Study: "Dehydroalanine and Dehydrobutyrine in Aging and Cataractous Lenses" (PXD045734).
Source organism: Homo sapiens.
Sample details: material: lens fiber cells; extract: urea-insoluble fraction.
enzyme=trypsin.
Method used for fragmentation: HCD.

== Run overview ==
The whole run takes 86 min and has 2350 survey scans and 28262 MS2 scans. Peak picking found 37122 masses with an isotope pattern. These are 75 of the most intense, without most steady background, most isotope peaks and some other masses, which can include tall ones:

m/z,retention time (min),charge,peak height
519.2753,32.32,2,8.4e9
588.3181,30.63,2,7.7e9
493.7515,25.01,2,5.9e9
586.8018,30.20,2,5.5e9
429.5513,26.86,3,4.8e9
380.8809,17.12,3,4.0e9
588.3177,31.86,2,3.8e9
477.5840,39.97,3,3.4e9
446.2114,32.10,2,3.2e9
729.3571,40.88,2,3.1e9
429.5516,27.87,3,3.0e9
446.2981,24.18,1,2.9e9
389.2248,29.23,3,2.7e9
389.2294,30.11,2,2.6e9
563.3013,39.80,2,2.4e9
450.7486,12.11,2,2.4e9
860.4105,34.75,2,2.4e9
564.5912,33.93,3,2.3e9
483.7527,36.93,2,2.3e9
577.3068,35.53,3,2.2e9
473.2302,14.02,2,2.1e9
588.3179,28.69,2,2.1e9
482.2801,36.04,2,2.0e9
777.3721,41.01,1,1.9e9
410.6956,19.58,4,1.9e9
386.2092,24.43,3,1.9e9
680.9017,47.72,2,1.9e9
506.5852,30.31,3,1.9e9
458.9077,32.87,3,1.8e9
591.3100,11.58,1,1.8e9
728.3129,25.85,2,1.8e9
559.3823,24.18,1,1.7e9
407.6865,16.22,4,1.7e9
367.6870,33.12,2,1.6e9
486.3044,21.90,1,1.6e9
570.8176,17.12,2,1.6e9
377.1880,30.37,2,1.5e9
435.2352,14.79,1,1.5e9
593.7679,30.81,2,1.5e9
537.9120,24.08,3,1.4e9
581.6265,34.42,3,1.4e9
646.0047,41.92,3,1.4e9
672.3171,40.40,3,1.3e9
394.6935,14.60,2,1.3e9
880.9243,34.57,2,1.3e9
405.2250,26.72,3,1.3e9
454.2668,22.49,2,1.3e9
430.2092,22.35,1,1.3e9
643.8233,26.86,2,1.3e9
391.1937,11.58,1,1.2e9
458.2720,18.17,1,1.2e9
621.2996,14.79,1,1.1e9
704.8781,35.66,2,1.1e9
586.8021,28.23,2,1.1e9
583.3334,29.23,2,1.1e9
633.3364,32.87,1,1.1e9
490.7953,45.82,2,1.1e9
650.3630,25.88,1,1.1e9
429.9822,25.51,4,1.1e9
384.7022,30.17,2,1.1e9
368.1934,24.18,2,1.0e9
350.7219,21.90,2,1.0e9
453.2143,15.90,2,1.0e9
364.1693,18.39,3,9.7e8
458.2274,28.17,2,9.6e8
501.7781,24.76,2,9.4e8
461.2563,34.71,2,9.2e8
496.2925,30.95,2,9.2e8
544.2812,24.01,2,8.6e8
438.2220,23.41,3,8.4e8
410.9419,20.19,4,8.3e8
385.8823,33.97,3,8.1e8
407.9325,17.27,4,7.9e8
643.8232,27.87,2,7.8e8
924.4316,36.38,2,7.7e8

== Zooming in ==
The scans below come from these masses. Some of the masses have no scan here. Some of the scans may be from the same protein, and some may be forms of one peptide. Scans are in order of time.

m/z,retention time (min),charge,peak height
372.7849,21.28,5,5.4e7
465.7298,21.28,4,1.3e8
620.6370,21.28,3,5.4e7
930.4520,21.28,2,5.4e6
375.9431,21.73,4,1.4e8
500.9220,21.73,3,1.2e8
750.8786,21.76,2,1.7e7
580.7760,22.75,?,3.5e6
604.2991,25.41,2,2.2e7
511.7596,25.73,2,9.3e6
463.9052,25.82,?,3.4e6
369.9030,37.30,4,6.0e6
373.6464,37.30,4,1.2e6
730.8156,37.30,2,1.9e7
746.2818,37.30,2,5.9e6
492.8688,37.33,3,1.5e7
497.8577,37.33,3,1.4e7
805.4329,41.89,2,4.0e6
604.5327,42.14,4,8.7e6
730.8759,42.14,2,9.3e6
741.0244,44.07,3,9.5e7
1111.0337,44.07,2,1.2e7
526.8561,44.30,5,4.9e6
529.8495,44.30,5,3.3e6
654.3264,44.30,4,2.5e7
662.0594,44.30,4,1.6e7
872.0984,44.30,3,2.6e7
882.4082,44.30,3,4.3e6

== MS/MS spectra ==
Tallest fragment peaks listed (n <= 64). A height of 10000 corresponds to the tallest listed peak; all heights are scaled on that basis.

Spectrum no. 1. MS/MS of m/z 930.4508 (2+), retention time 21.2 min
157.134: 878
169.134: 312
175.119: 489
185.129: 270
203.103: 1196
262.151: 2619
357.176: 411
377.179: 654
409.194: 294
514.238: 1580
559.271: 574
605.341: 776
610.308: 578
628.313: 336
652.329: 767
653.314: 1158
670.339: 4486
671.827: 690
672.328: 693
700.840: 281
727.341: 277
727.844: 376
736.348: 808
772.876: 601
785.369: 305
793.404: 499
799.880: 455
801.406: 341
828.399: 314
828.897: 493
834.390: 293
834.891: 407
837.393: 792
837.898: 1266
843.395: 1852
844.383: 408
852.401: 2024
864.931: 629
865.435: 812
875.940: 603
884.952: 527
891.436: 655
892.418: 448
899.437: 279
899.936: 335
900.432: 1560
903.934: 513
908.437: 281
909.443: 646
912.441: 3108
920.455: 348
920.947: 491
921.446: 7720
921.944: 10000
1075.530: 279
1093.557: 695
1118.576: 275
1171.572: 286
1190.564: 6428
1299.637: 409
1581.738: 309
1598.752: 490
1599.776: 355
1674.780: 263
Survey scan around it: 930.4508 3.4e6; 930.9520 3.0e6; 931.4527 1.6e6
Peptide call: LTSFRPAAC[Carbamidomethyl]AN[Deamidated]HRDSR (0.85)
Protein: Beta-crystallin A4 (CRYBA4, P53673)
Fragment assignments: p-NH3(2+) at 921.94, p-H2O(2+) at 921.45, b11 at 1190.56, y5 at 670.34, y2 at 262.15, b15(2+) at 843.40, y5-NH3 at 653.31, b5 at 605.34, y5-H2O at 652.33, y3 at 377.18, b14 at 1598.75, y1 at 175.12, b14(2+) at 799.88, b15-H2O(2+) iso1 at 834.89, b14-NH3 at 1581.74, y6 at 785.37, int. N[Deamidated]HR at 409.19, b15-H2O(2+) at 834.39, b10 at 1075.53

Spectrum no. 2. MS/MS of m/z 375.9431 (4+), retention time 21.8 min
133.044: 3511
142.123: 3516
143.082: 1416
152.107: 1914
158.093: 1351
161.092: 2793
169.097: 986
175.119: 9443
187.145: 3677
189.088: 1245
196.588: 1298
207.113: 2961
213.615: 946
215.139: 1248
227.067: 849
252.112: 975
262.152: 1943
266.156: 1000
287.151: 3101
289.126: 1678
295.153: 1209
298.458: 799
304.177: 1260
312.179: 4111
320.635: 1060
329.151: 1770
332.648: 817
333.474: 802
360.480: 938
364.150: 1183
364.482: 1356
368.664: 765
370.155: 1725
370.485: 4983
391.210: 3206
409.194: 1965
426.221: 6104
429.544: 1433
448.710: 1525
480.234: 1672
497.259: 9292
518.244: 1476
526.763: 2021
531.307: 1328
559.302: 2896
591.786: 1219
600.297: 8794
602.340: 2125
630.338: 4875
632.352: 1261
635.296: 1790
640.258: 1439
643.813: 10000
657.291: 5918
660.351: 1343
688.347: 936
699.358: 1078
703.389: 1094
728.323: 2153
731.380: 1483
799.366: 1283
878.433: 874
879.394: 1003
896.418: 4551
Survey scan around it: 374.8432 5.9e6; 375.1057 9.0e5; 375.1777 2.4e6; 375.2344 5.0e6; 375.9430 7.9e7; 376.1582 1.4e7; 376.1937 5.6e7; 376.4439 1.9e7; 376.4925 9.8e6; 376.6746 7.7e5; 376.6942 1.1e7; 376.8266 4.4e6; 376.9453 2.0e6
Peptide call: LTSFRPAAC[Carbamidomethyl]ANHR (0.99)
Protein: Beta-crystallin A4 (CRYBA4, P53673)
Fragment assignments: y11(2+) at 643.81, y1 at 175.12, y4 at 497.26, y10(2+) at 600.30, y3 at 426.22, y5 at 657.29, y8 at 896.42, y2 at 312.18, a2 at 187.15, C(cam) immonium at 133.04, int. SFR at 391.21, int. TS-CO at 161.09, y6 at 728.32, y9(2+) at 526.76, y3-NH3 at 409.19, y11-NH3(2+) at 635.30, y5(2+) at 329.15, y4-NH3 at 480.23, y8(2+) at 448.71, y9-NH3(2+) at 518.24, y5-NH3 at 640.26, y11(3+) at 429.54, int. AA at 143.08, y1-NH3 at 158.09, y7 at 799.37, int. FR at 304.18, b2 at 215.14, int. TS at 189.09, y10-NH3(2+) at 591.79, y2-NH3 at 295.15, y5-NH3(2+) at 320.64, y8-NH3 at 879.39, int. PA at 169.10, int. NH at 252.11, y3(2+) at 213.62

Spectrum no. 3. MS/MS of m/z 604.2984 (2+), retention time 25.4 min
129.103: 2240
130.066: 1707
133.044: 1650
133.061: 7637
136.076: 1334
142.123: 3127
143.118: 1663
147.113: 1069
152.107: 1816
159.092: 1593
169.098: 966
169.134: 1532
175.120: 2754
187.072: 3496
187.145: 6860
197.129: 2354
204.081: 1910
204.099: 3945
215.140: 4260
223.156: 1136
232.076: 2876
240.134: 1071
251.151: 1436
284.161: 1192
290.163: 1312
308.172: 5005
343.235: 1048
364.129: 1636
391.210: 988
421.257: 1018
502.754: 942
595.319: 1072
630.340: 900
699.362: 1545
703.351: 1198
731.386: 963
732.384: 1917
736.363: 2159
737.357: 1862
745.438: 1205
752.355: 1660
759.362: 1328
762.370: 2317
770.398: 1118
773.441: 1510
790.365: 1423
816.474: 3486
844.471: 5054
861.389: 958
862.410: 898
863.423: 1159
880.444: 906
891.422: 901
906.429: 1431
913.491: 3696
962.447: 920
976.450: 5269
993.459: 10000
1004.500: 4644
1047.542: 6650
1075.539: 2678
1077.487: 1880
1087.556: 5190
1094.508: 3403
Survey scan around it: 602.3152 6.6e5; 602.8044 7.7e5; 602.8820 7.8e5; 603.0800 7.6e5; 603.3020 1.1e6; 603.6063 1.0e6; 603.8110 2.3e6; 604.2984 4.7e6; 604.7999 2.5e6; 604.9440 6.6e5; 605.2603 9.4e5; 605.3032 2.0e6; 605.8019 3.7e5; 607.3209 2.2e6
Relative to scan 2, this peptide measures about 293.16 Da lighter. Shared peaks include that scan's b2. Moved by the same mass: scan 2's y3 to 133.06 (y1 here), y4 to 204.10 (y2 here), y5 to 364.13 (y3 here).
Peptide call: LTSFRPAAC[Carbamidomethyl]AN (0.99)
Protein: Beta-crystallin A4 (CRYBA4, P53673)
Fragment assignments: y9 at 993.46, y1 at 133.06, a2 at 187.15, a10 at 1047.54, b8 at 844.47, b9 at 1004.50, b2 at 215.14, y2 at 204.10, y2-NH3 at 187.07, a8 at 816.47, y10 at 1094.51, int. AC[Carbamidomethyl] at 232.08, b10 at 1075.54, b2-H2O at 197.13, int. AC[Carbamidomethyl]-CO at 204.08, y10-NH3 at 1077.49, C(cam) immonium at 133.04, y3 at 364.13, b7 at 773.44, y8 at 906.43, y7 at 759.36, a7 at 745.44, b3-H2O at 284.16, int. PAA at 240.13, int. SFR at 391.21, int. PA at 169.10, b9(2+) at 502.75

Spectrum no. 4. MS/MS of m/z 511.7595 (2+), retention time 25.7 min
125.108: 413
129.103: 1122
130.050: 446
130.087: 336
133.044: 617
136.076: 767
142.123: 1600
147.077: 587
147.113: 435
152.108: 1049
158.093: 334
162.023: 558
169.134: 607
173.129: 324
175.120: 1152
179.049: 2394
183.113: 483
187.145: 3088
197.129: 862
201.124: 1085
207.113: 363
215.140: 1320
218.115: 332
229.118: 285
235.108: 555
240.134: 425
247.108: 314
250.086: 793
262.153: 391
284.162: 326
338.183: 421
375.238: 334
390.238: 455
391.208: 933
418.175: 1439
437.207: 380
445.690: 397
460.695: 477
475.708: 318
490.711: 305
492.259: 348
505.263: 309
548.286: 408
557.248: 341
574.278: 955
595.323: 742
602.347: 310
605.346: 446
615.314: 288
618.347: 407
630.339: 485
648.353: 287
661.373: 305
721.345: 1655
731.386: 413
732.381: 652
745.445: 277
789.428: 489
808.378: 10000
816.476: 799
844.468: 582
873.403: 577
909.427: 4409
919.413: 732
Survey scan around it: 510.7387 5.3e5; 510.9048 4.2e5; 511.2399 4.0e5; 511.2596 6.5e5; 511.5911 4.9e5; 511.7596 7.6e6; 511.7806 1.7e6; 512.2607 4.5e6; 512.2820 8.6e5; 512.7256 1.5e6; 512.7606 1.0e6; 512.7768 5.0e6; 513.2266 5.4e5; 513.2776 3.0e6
Against scan 3, the neutral mass is about 185.08 Da lighter. Recurring here: that scan's b2 and b8. Moved by the same mass: that scan's y3 to 179.05 (y1 here), y7 to 574.28 (y5 here), y8 to 721.35 (y6 here), y9 to 808.38 (y7 here), y10 to 909.43 (y8 here).
Peptide call: LTSFRPAAC[Carbamidomethyl] (0.99)
Protein: Beta-crystallin A4 (CRYBA4, P53673)
Fragment assignments: y7 at 808.38, y8 at 909.43, a2 at 187.15, y1 at 179.05, y6 at 721.35, y4 at 418.18, b2 at 215.14, y5 at 574.28, int. SFR at 391.21, b2-H2O at 197.13, a8 at 816.48, y2 at 250.09, C(cam) immonium at 133.04, b8 at 844.47, int. SF at 235.11, b5 at 605.35, int. PAA at 240.13, int. SF-CO at 207.11, int. TSFR at 492.26, y5-NH3 at 557.25, b3-H2O at 284.16

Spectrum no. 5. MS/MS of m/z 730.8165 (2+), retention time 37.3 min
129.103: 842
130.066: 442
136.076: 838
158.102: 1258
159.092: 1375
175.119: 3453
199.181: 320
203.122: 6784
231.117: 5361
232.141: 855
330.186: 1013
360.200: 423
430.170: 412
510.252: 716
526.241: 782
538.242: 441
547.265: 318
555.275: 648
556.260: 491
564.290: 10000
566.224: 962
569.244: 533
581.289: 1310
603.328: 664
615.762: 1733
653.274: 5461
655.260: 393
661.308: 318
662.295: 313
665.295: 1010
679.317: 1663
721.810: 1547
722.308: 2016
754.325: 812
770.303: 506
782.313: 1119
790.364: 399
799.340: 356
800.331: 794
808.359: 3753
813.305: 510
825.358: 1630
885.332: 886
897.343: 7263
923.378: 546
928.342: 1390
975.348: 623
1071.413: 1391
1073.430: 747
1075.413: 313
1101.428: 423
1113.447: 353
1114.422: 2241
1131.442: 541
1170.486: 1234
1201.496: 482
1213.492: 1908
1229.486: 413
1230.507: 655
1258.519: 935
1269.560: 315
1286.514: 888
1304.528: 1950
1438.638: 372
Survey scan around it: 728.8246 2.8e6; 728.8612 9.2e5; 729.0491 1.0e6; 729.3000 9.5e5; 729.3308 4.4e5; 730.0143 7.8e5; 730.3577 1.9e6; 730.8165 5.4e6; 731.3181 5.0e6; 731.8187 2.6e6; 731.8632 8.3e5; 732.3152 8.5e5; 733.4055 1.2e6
Peptide call: no confident match

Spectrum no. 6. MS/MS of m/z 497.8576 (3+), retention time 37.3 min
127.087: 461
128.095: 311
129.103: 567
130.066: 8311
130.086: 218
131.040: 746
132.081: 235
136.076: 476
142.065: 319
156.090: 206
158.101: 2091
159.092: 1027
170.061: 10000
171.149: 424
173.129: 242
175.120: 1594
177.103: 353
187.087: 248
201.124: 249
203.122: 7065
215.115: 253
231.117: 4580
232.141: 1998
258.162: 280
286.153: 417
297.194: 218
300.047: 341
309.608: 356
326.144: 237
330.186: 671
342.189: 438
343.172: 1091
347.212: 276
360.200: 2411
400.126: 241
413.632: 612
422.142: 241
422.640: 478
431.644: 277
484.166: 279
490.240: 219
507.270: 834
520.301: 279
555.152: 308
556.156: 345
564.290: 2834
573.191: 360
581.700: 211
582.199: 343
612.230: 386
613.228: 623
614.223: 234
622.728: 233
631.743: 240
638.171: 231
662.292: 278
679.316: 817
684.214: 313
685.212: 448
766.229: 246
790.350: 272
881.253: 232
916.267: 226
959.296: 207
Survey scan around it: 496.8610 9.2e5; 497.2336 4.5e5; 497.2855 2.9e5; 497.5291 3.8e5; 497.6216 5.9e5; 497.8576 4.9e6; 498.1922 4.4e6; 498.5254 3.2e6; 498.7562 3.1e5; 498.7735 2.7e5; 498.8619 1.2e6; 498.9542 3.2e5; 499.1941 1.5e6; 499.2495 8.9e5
Peptide call: MVVWDEDGFQGR plus an iron(III) ion in place of three protons (+52.911 Da), site not determined (0.90)
Protein: Beta-crystallin A4 (CRYBA4, P53673)
Fragment assignments: a2 at 203.12, b2 at 231.12, y5 at 564.29, y3 at 360.20, y2 at 232.14, y1 at 175.12, y3-NH3 at 343.17, W immonium at 159.09, y4 at 507.27, y6 at 679.32, b3 at 330.19, y3-H2O at 342.19, int. VW at 286.15, int. VW-CO at 258.16, y6-NH3 at 662.29, y7-H2O at 790.35, y2-NH3 at 215.12, y4-NH3 at 490.24

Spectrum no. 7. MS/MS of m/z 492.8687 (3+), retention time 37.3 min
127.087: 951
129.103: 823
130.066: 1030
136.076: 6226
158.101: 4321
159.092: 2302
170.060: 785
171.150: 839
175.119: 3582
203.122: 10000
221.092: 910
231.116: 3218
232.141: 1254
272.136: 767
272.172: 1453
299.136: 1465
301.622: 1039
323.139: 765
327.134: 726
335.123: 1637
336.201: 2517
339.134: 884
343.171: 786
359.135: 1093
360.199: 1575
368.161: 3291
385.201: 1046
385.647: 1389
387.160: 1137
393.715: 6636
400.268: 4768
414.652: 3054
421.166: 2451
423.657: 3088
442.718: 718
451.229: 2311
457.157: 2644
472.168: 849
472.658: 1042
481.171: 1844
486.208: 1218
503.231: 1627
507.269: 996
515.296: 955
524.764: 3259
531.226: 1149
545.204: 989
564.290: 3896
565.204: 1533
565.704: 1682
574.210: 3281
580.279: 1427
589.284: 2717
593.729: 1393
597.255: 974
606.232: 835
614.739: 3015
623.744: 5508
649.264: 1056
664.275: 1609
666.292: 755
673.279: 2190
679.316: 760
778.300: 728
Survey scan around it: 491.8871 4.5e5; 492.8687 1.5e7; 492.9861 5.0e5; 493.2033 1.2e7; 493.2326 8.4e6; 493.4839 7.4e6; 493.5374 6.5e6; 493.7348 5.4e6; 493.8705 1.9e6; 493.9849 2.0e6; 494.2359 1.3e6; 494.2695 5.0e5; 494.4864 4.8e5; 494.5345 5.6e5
Relative to scan 6, the neutral mass is about 14.97 Da lighter. Shared peaks include scan 6's b2, y1, y2, y3, y4, y5 and y6.
Peptide call: MVVWDEDGFQGR and a calcium ion in place of two protons (+37.947 Da), position not fixed by the fragments (0.90)
Protein: Beta-crystallin A4 (CRYBA4, P53673)
Fragment assignments: a2 at 203.12, y10(2+) at 623.74, y5 at 564.29, y1 at 175.12, y9(2+) at 574.21, b2 at 231.12, y7(2+) at 423.66, y7-H2O(2+) at 414.65, y10-H2O(2+) at 614.74, W immonium at 159.09, y11(2+) at 673.28, y8(2+) at 481.17, y9-H2O(2+) iso1 at 565.70, y11-H2O(2+) at 664.28, y3 at 360.20, y9-H2O(2+) at 565.20, y2 at 232.14, y8-NH3(2+) at 472.66, y4 at 507.27, y8-H2O(2+) at 472.17, y3-NH3 at 343.17, y6 at 679.32

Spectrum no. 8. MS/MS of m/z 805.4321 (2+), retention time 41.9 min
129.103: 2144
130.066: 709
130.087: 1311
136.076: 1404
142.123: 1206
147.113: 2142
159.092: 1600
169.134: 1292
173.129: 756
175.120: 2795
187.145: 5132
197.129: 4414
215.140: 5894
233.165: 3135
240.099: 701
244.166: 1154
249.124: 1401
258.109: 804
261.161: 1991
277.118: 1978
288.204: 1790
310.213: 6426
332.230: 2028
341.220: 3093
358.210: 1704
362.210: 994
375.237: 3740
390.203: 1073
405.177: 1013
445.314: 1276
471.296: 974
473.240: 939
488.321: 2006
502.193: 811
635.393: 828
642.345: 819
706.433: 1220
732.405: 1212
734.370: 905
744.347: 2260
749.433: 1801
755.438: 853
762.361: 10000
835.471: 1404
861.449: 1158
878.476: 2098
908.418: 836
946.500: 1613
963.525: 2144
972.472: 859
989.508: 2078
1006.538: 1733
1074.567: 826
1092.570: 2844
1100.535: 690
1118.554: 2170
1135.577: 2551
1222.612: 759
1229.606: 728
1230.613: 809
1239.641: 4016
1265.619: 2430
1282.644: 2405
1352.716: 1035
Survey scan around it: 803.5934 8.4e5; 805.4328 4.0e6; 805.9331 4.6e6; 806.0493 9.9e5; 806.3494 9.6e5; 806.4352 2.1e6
Peptide call: LTIFEQENFLGK[Carbamyl]K (0.90)
Protein: Beta-crystallin A4 (CRYBA4, P53673)
Fragment assignments: b3-H2O at 310.21, b2 at 215.14, a2 at 187.15, b2-H2O at 197.13, y3 at 375.24, int. IF-CO at 233.17, y9 at 1135.58, y10-NH3 at 1265.62, y10 at 1282.64, y9-NH3 at 1118.55, y1-H2O at 129.10, y1 at 147.11, y7 at 878.48, y8-NH3 at 989.51, y4 at 488.32, int. IF at 261.16, int. FE at 277.12, y6 at 749.43, y8 at 1006.54, y3-NH3 at 358.21, int. FE-CO at 249.12, y1-NH3 at 130.09, int. IFE at 390.20, int. FEQ at 405.18, int. TIF at 362.21, y4-NH3 at 471.30, y5 at 635.39, int. EQ at 258.11, int. EQ-H2O at 240.10

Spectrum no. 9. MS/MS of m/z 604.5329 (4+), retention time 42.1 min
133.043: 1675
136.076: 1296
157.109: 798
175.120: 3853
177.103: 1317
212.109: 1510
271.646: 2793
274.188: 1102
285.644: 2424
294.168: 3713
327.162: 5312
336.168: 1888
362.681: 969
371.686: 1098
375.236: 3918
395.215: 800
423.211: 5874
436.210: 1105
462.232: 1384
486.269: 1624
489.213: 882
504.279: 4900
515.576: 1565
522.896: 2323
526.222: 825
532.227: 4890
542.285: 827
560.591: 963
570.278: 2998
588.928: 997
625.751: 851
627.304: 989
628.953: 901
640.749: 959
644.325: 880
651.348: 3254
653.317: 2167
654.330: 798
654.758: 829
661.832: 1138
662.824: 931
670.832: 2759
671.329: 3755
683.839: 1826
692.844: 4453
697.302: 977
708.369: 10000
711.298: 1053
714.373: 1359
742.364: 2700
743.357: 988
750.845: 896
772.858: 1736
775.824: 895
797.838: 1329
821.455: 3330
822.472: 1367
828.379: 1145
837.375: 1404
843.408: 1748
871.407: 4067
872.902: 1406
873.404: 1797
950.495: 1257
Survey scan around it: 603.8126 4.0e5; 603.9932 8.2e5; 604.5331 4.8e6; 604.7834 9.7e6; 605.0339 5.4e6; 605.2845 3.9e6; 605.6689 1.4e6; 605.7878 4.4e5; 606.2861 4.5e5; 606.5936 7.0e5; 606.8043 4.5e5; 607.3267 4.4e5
Peptide call: no reliable match

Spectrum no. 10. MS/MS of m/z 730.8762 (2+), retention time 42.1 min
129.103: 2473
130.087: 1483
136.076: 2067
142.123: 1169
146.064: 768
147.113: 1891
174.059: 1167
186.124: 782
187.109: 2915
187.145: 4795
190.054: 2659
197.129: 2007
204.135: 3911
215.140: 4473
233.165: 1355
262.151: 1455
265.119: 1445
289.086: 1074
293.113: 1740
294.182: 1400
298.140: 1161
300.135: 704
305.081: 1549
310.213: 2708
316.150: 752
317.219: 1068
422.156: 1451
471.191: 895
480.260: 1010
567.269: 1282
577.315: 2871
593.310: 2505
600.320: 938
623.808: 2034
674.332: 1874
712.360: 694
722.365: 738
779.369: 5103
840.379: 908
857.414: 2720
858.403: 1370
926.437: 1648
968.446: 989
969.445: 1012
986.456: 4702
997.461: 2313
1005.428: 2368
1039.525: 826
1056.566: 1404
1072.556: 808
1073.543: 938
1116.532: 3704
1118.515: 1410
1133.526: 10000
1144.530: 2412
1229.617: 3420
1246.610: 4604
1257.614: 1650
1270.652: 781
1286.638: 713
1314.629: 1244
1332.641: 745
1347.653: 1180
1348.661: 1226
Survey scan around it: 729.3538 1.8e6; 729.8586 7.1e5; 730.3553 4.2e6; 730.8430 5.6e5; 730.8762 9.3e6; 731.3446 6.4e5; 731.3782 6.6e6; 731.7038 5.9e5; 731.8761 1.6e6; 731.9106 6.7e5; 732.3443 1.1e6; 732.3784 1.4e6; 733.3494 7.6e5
Peptide call: unidentified

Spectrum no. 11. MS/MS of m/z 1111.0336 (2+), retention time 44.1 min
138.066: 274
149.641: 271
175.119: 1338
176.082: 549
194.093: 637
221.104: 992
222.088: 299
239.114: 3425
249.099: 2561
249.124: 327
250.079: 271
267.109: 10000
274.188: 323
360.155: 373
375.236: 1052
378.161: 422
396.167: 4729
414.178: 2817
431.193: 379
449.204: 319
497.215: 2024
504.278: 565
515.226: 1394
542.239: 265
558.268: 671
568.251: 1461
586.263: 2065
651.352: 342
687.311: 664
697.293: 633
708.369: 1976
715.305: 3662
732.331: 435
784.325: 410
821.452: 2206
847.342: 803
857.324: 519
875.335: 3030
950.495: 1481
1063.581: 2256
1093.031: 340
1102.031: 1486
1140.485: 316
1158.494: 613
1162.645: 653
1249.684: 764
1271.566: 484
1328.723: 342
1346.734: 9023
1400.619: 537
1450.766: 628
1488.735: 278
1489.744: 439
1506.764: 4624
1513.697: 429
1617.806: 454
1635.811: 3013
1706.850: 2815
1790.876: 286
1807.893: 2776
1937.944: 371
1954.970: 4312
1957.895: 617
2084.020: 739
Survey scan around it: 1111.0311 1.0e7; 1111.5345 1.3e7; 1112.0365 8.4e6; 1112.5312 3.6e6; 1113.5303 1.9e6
Peptide call: HEFTAEC[Carbamidomethyl]PSVLELGFETVR (0.99)
Protein: Beta-crystallin A4 (CRYBA4, P53673)
Fragment assignments: b2 at 267.11, y12 at 1346.73, b3-H2O at 396.17, y13 at 1506.76, y17 at 1954.97, b6 at 715.31, a2 at 239.11, b7 at 875.34, y14 at 1635.81, b3 at 414.18, y15 at 1706.85, y16 at 1807.89, b2-H2O at 249.10, y9 at 1063.58, y7 at 821.45, b5 at 586.26, b4-H2O at 497.22, y6 at 708.37, p-H2O(2+) at 1102.03, y8 at 950.50, b5-H2O at 568.25, b4 at 515.23, y1 at 175.12, y3 at 375.24, a7 at 847.34, y11 at 1249.68, y18 at 2084.02, a5 at 558.27, a6 at 687.31, y10 at 1162.65, b6-H2O at 697.29, b10 at 1158.49, y4 at 504.28, b12 at 1400.62, b7-H2O at 857.32, b11 at 1271.57, y14-H2O at 1617.81, y13-NH3 at 1489.74, b13 at 1513.70, y17-NH3 at 1937.94, y12-H2O at 1328.72, y5 at 651.35, int. FT at 249.12, y2 at 274.19, int. EFTA at 449.20, b10-H2O at 1140.49, y16-NH3 at 1790.88

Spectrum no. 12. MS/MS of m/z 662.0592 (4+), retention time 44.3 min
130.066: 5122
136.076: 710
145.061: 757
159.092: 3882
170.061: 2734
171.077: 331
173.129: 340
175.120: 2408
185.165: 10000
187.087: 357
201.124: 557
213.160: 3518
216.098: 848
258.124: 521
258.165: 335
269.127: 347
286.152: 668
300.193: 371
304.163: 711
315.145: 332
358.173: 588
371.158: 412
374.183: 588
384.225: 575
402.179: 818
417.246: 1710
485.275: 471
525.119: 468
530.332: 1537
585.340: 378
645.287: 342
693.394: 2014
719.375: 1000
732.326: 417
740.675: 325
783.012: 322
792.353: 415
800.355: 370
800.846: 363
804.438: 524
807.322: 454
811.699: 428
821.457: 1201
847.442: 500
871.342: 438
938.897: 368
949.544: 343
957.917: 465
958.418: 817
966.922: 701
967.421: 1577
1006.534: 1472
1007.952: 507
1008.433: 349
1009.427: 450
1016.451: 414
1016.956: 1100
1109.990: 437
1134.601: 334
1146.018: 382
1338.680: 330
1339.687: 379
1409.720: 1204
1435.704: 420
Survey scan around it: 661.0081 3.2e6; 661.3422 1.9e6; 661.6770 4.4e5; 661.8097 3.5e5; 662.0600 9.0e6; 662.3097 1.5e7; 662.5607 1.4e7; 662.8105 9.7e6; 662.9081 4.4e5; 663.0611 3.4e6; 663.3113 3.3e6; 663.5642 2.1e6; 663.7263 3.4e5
Peptide call: VLSGAWVGFEHAGFQGQQYILER plus an iron(III) ion in place of three protons (+52.911 Da), site not determined (0.90)
Protein: Beta-crystallin A4 (CRYBA4, P53673)
Fragment assignments: a2 at 185.17, W immonium at 159.09, b2 at 213.16, y1 at 175.12, y5 at 693.39, y3 at 417.25, y16(2+) iso1 at 967.42, y4 at 530.33, y8 at 1006.53, y12 at 1409.72, y6 at 821.46, int. SGA at 216.10, int. SGAW at 402.18, y16-H2O(2+) iso1 at 958.42, int. SG at 145.06, y2 at 304.16, Y immonium at 136.08, y16(2+) at 966.92, y2-H2O at 286.15, int. LS at 201.12, int. AW at 258.12, y16-H2O(2+) at 957.92, y21(3+) at 811.70, y17(2+) at 1016.45, y11 iso1 at 1339.69, b3 at 300.19, int. LS-CO at 173.13, y9 at 1134.60, int. GAW at 315.15, y11 at 1338.68

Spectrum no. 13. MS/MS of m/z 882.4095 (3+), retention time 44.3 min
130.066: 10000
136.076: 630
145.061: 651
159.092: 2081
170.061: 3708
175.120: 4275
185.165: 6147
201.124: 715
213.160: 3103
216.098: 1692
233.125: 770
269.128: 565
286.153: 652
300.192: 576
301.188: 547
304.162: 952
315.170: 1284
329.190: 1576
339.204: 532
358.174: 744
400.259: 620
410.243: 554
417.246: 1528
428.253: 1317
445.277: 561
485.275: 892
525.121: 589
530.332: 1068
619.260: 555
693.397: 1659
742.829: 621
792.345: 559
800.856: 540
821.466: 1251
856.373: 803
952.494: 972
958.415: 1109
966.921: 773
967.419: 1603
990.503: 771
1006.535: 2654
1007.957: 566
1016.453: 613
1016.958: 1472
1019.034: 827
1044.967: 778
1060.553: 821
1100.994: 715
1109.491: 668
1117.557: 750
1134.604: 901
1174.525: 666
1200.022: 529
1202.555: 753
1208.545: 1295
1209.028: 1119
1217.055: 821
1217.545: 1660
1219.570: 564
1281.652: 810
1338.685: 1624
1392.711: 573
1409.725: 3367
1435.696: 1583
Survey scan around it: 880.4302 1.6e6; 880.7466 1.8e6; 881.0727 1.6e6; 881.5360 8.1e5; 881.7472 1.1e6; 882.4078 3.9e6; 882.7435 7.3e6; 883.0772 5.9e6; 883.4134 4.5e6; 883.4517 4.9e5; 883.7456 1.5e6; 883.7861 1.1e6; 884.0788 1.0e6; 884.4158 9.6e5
Same neutral mass as scan 12, at another charge and at about the same time. Shared peaks include scan 12's y4, y5, y8, y9, y11, y12, y16(2+) and y17(2+).
Peptide call: VLSGAWVGFEHAGFQGQQYILER plus an iron(III) ion in place of three protons (+52.911 Da), site not determined (0.90)
Protein: Beta-crystallin A4 (CRYBA4, P53673)
Fragment assignments: a2 at 185.17, y1 at 175.12, y12 at 1409.73, b2 at 213.16, y8 at 1006.54, W immonium at 159.09, int. SGA at 216.10, y5 at 693.40, y11 at 1338.69, y16(2+) iso1 at 967.42, y3 at 417.25, y17(2+) iso1 at 1016.96, b5 at 428.25, y16-NH3(2+) at 958.42, y4 at 530.33, y2 at 304.16, y9 at 1134.60, y10 at 1281.65, y16(2+) at 966.92, y9-NH3 at 1117.56, int. LS at 201.12, y18(2+) at 1109.49, y2-H2O at 286.15, int. SG at 145.06, Y immonium at 136.08, a5 at 400.26, y17(2+) at 1016.45, b3 at 300.19, y12-NH3 at 1392.71, b5-H2O at 410.24, b4-H2O at 339.20

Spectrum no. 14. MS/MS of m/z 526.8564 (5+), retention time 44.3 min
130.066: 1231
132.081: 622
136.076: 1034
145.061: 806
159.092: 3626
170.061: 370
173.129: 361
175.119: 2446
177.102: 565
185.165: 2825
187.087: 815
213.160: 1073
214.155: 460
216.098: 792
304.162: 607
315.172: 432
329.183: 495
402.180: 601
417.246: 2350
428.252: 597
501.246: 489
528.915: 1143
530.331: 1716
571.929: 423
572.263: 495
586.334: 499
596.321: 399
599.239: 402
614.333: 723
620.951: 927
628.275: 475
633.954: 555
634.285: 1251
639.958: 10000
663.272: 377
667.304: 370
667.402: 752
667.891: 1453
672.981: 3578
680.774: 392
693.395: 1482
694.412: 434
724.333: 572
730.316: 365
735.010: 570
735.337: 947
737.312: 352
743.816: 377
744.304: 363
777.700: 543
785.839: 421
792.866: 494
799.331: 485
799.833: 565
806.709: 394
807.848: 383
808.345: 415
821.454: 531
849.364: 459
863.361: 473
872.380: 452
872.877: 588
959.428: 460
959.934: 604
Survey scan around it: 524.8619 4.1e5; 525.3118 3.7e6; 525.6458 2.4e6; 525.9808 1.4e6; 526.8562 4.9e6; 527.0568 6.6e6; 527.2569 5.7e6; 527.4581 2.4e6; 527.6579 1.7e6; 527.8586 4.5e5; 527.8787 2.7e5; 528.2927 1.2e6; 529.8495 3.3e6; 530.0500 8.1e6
Peptide call: no confident match

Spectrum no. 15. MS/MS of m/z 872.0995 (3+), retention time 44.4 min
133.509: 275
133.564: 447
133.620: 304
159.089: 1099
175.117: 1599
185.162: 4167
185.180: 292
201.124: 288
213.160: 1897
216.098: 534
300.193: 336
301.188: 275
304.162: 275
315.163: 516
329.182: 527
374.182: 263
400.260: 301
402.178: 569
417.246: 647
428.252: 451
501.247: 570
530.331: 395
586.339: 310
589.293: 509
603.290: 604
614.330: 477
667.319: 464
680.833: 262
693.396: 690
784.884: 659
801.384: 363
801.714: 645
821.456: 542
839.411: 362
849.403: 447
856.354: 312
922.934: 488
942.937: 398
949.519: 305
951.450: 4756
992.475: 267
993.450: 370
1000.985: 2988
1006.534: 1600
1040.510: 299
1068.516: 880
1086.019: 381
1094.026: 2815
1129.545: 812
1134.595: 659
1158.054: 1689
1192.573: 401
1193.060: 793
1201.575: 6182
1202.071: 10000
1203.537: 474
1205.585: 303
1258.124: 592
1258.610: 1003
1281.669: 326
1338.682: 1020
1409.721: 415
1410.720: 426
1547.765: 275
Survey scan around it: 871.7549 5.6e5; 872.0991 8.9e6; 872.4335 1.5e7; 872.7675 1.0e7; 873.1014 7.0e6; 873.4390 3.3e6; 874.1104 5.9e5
Compared with scan 13, the neutral mass is about 30.93 Da lighter. Recurring here: that scan's y3, y4, y5, y8, y9, y10, y11 and y12. Moved by the same mass, divided by the ion's charge: scan 13's y16(2+) to 951.45, y17(2+) to 1000.99, y18(2+) to 1094.03.
Peptide call: VLSGAWVGFEHAGFQGQQYILER with a sodium ion in place of a proton (+21.982 Da) (unlocalised) (0.90)
Protein: Beta-crystallin A4 (CRYBA4, P53673)
Fragment assignments: y21(2+) iso1 at 1202.07, y21(2+) at 1201.58, y16(2+) at 951.45, y17(2+) at 1000.99, y18(2+) at 1094.03, b2 at 213.16, y20(2+) at 1158.05, y8 at 1006.53, y1 at 175.12, y11 at 1338.68, b12-H2O at 1258.61, b10 at 1068.52, y19(2+) at 1129.55, y21-NH3(2+) at 1193.06, y5 at 693.40, y9 at 1134.60, y3 at 417.25, y21(3+) iso1 at 801.71, b11(2+) at 603.29, y22(2+) at 1258.12, int. SGAW at 402.18, y6 at 821.46, int. SGA at 216.10, int. LSGA at 329.18, y15(2+) at 922.93, b6 at 614.33, b13(2+) at 667.32, b5 at 428.25, y14(2+) at 849.40, y12 iso1 at 1410.72, y12 at 1409.72, y21-H2O(2+) at 1192.57, y16-NH3(2+) at 942.94, y4 at 530.33, y21(3+) at 801.38, b3 at 300.19, y10 at 1281.67, a6 at 586.34, y7 at 949.52, b11 at 1205.59, int. LS at 201.12, y2 at 304.16, y17-NH3(2+) at 992.48

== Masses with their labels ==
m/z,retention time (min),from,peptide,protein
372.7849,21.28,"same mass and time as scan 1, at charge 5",LTSFRPAAC[Carbamidomethyl]AN[Deamidated]HRDSR,CRYBA4
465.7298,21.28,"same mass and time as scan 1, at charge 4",LTSFRPAAC[Carbamidomethyl]AN[Deamidated]HRDSR,CRYBA4
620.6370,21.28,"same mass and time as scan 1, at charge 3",LTSFRPAAC[Carbamidomethyl]AN[Deamidated]HRDSR,CRYBA4
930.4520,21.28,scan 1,LTSFRPAAC[Carbamidomethyl]AN[Deamidated]HRDSR,CRYBA4
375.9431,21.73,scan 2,LTSFRPAAC[Carbamidomethyl]ANHR,CRYBA4
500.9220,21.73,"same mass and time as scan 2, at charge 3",LTSFRPAAC[Carbamidomethyl]ANHR,CRYBA4
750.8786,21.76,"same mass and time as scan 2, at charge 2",LTSFRPAAC[Carbamidomethyl]ANHR,CRYBA4
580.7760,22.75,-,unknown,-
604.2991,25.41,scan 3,LTSFRPAAC[Carbamidomethyl]AN,CRYBA4
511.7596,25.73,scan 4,LTSFRPAAC[Carbamidomethyl],CRYBA4
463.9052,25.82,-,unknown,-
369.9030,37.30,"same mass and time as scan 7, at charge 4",MVVWDEDGFQGR + a calcium ion in place of two protons (+37.947 Da) (site open),CRYBA4
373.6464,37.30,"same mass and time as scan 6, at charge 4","MVVWDEDGFQGR, carrying an iron(III) ion in place of three protons (+52.911 Da) at an undetermined site",CRYBA4
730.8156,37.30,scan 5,unknown,-
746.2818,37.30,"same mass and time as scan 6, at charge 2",MVVWDEDGFQGR with an iron(III) ion in place of three protons (+52.911 Da) (unlocalised),CRYBA4
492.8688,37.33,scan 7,MVVWDEDGFQGR with a calcium ion in place of two protons (+37.947 Da); the site is not settled,CRYBA4
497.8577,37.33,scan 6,MVVWDEDGFQGR + an iron(III) ion in place of three protons (+52.911 Da) (site open),CRYBA4
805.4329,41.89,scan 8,LTIFEQENFLGK[Carbamyl]K,CRYBA4
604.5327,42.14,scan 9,unknown,-
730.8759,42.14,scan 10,unknown,-
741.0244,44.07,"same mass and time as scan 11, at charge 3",HEFTAEC[Carbamidomethyl]PSVLELGFETVR,CRYBA4
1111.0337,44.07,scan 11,HEFTAEC[Carbamidomethyl]PSVLELGFETVR,CRYBA4
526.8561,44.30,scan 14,unknown,-
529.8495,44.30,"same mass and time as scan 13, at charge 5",VLSGAWVGFEHAGFQGQQYILER with an iron(III) ion in place of three protons (+52.911 Da) (unlocalised),CRYBA4
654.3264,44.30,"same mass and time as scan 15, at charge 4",VLSGAWVGFEHAGFQGQQYILER + a sodium ion in place of a proton (+21.982 Da) (site open),CRYBA4
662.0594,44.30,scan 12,"VLSGAWVGFEHAGFQGQQYILER plus an iron(III) ion in place of three protons (+52.911 Da), site not determined",CRYBA4
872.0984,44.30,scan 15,VLSGAWVGFEHAGFQGQQYILER with a sodium ion in place of a proton (+21.982 Da); the site is not settled,CRYBA4
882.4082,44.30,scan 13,"VLSGAWVGFEHAGFQGQQYILER plus an iron(III) ion in place of three protons (+52.911 Da), site not determined",CRYBA4

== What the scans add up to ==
- Scans 1, 2, 3, 4, 6, 7, 8, 11, 12, 13 and 15: 8 peptides of Beta-crystallin A4 (CRYBA4, P53673). These scans cover residues 14-25, 27-45, 49-71 and 91-119 of its 196 residues.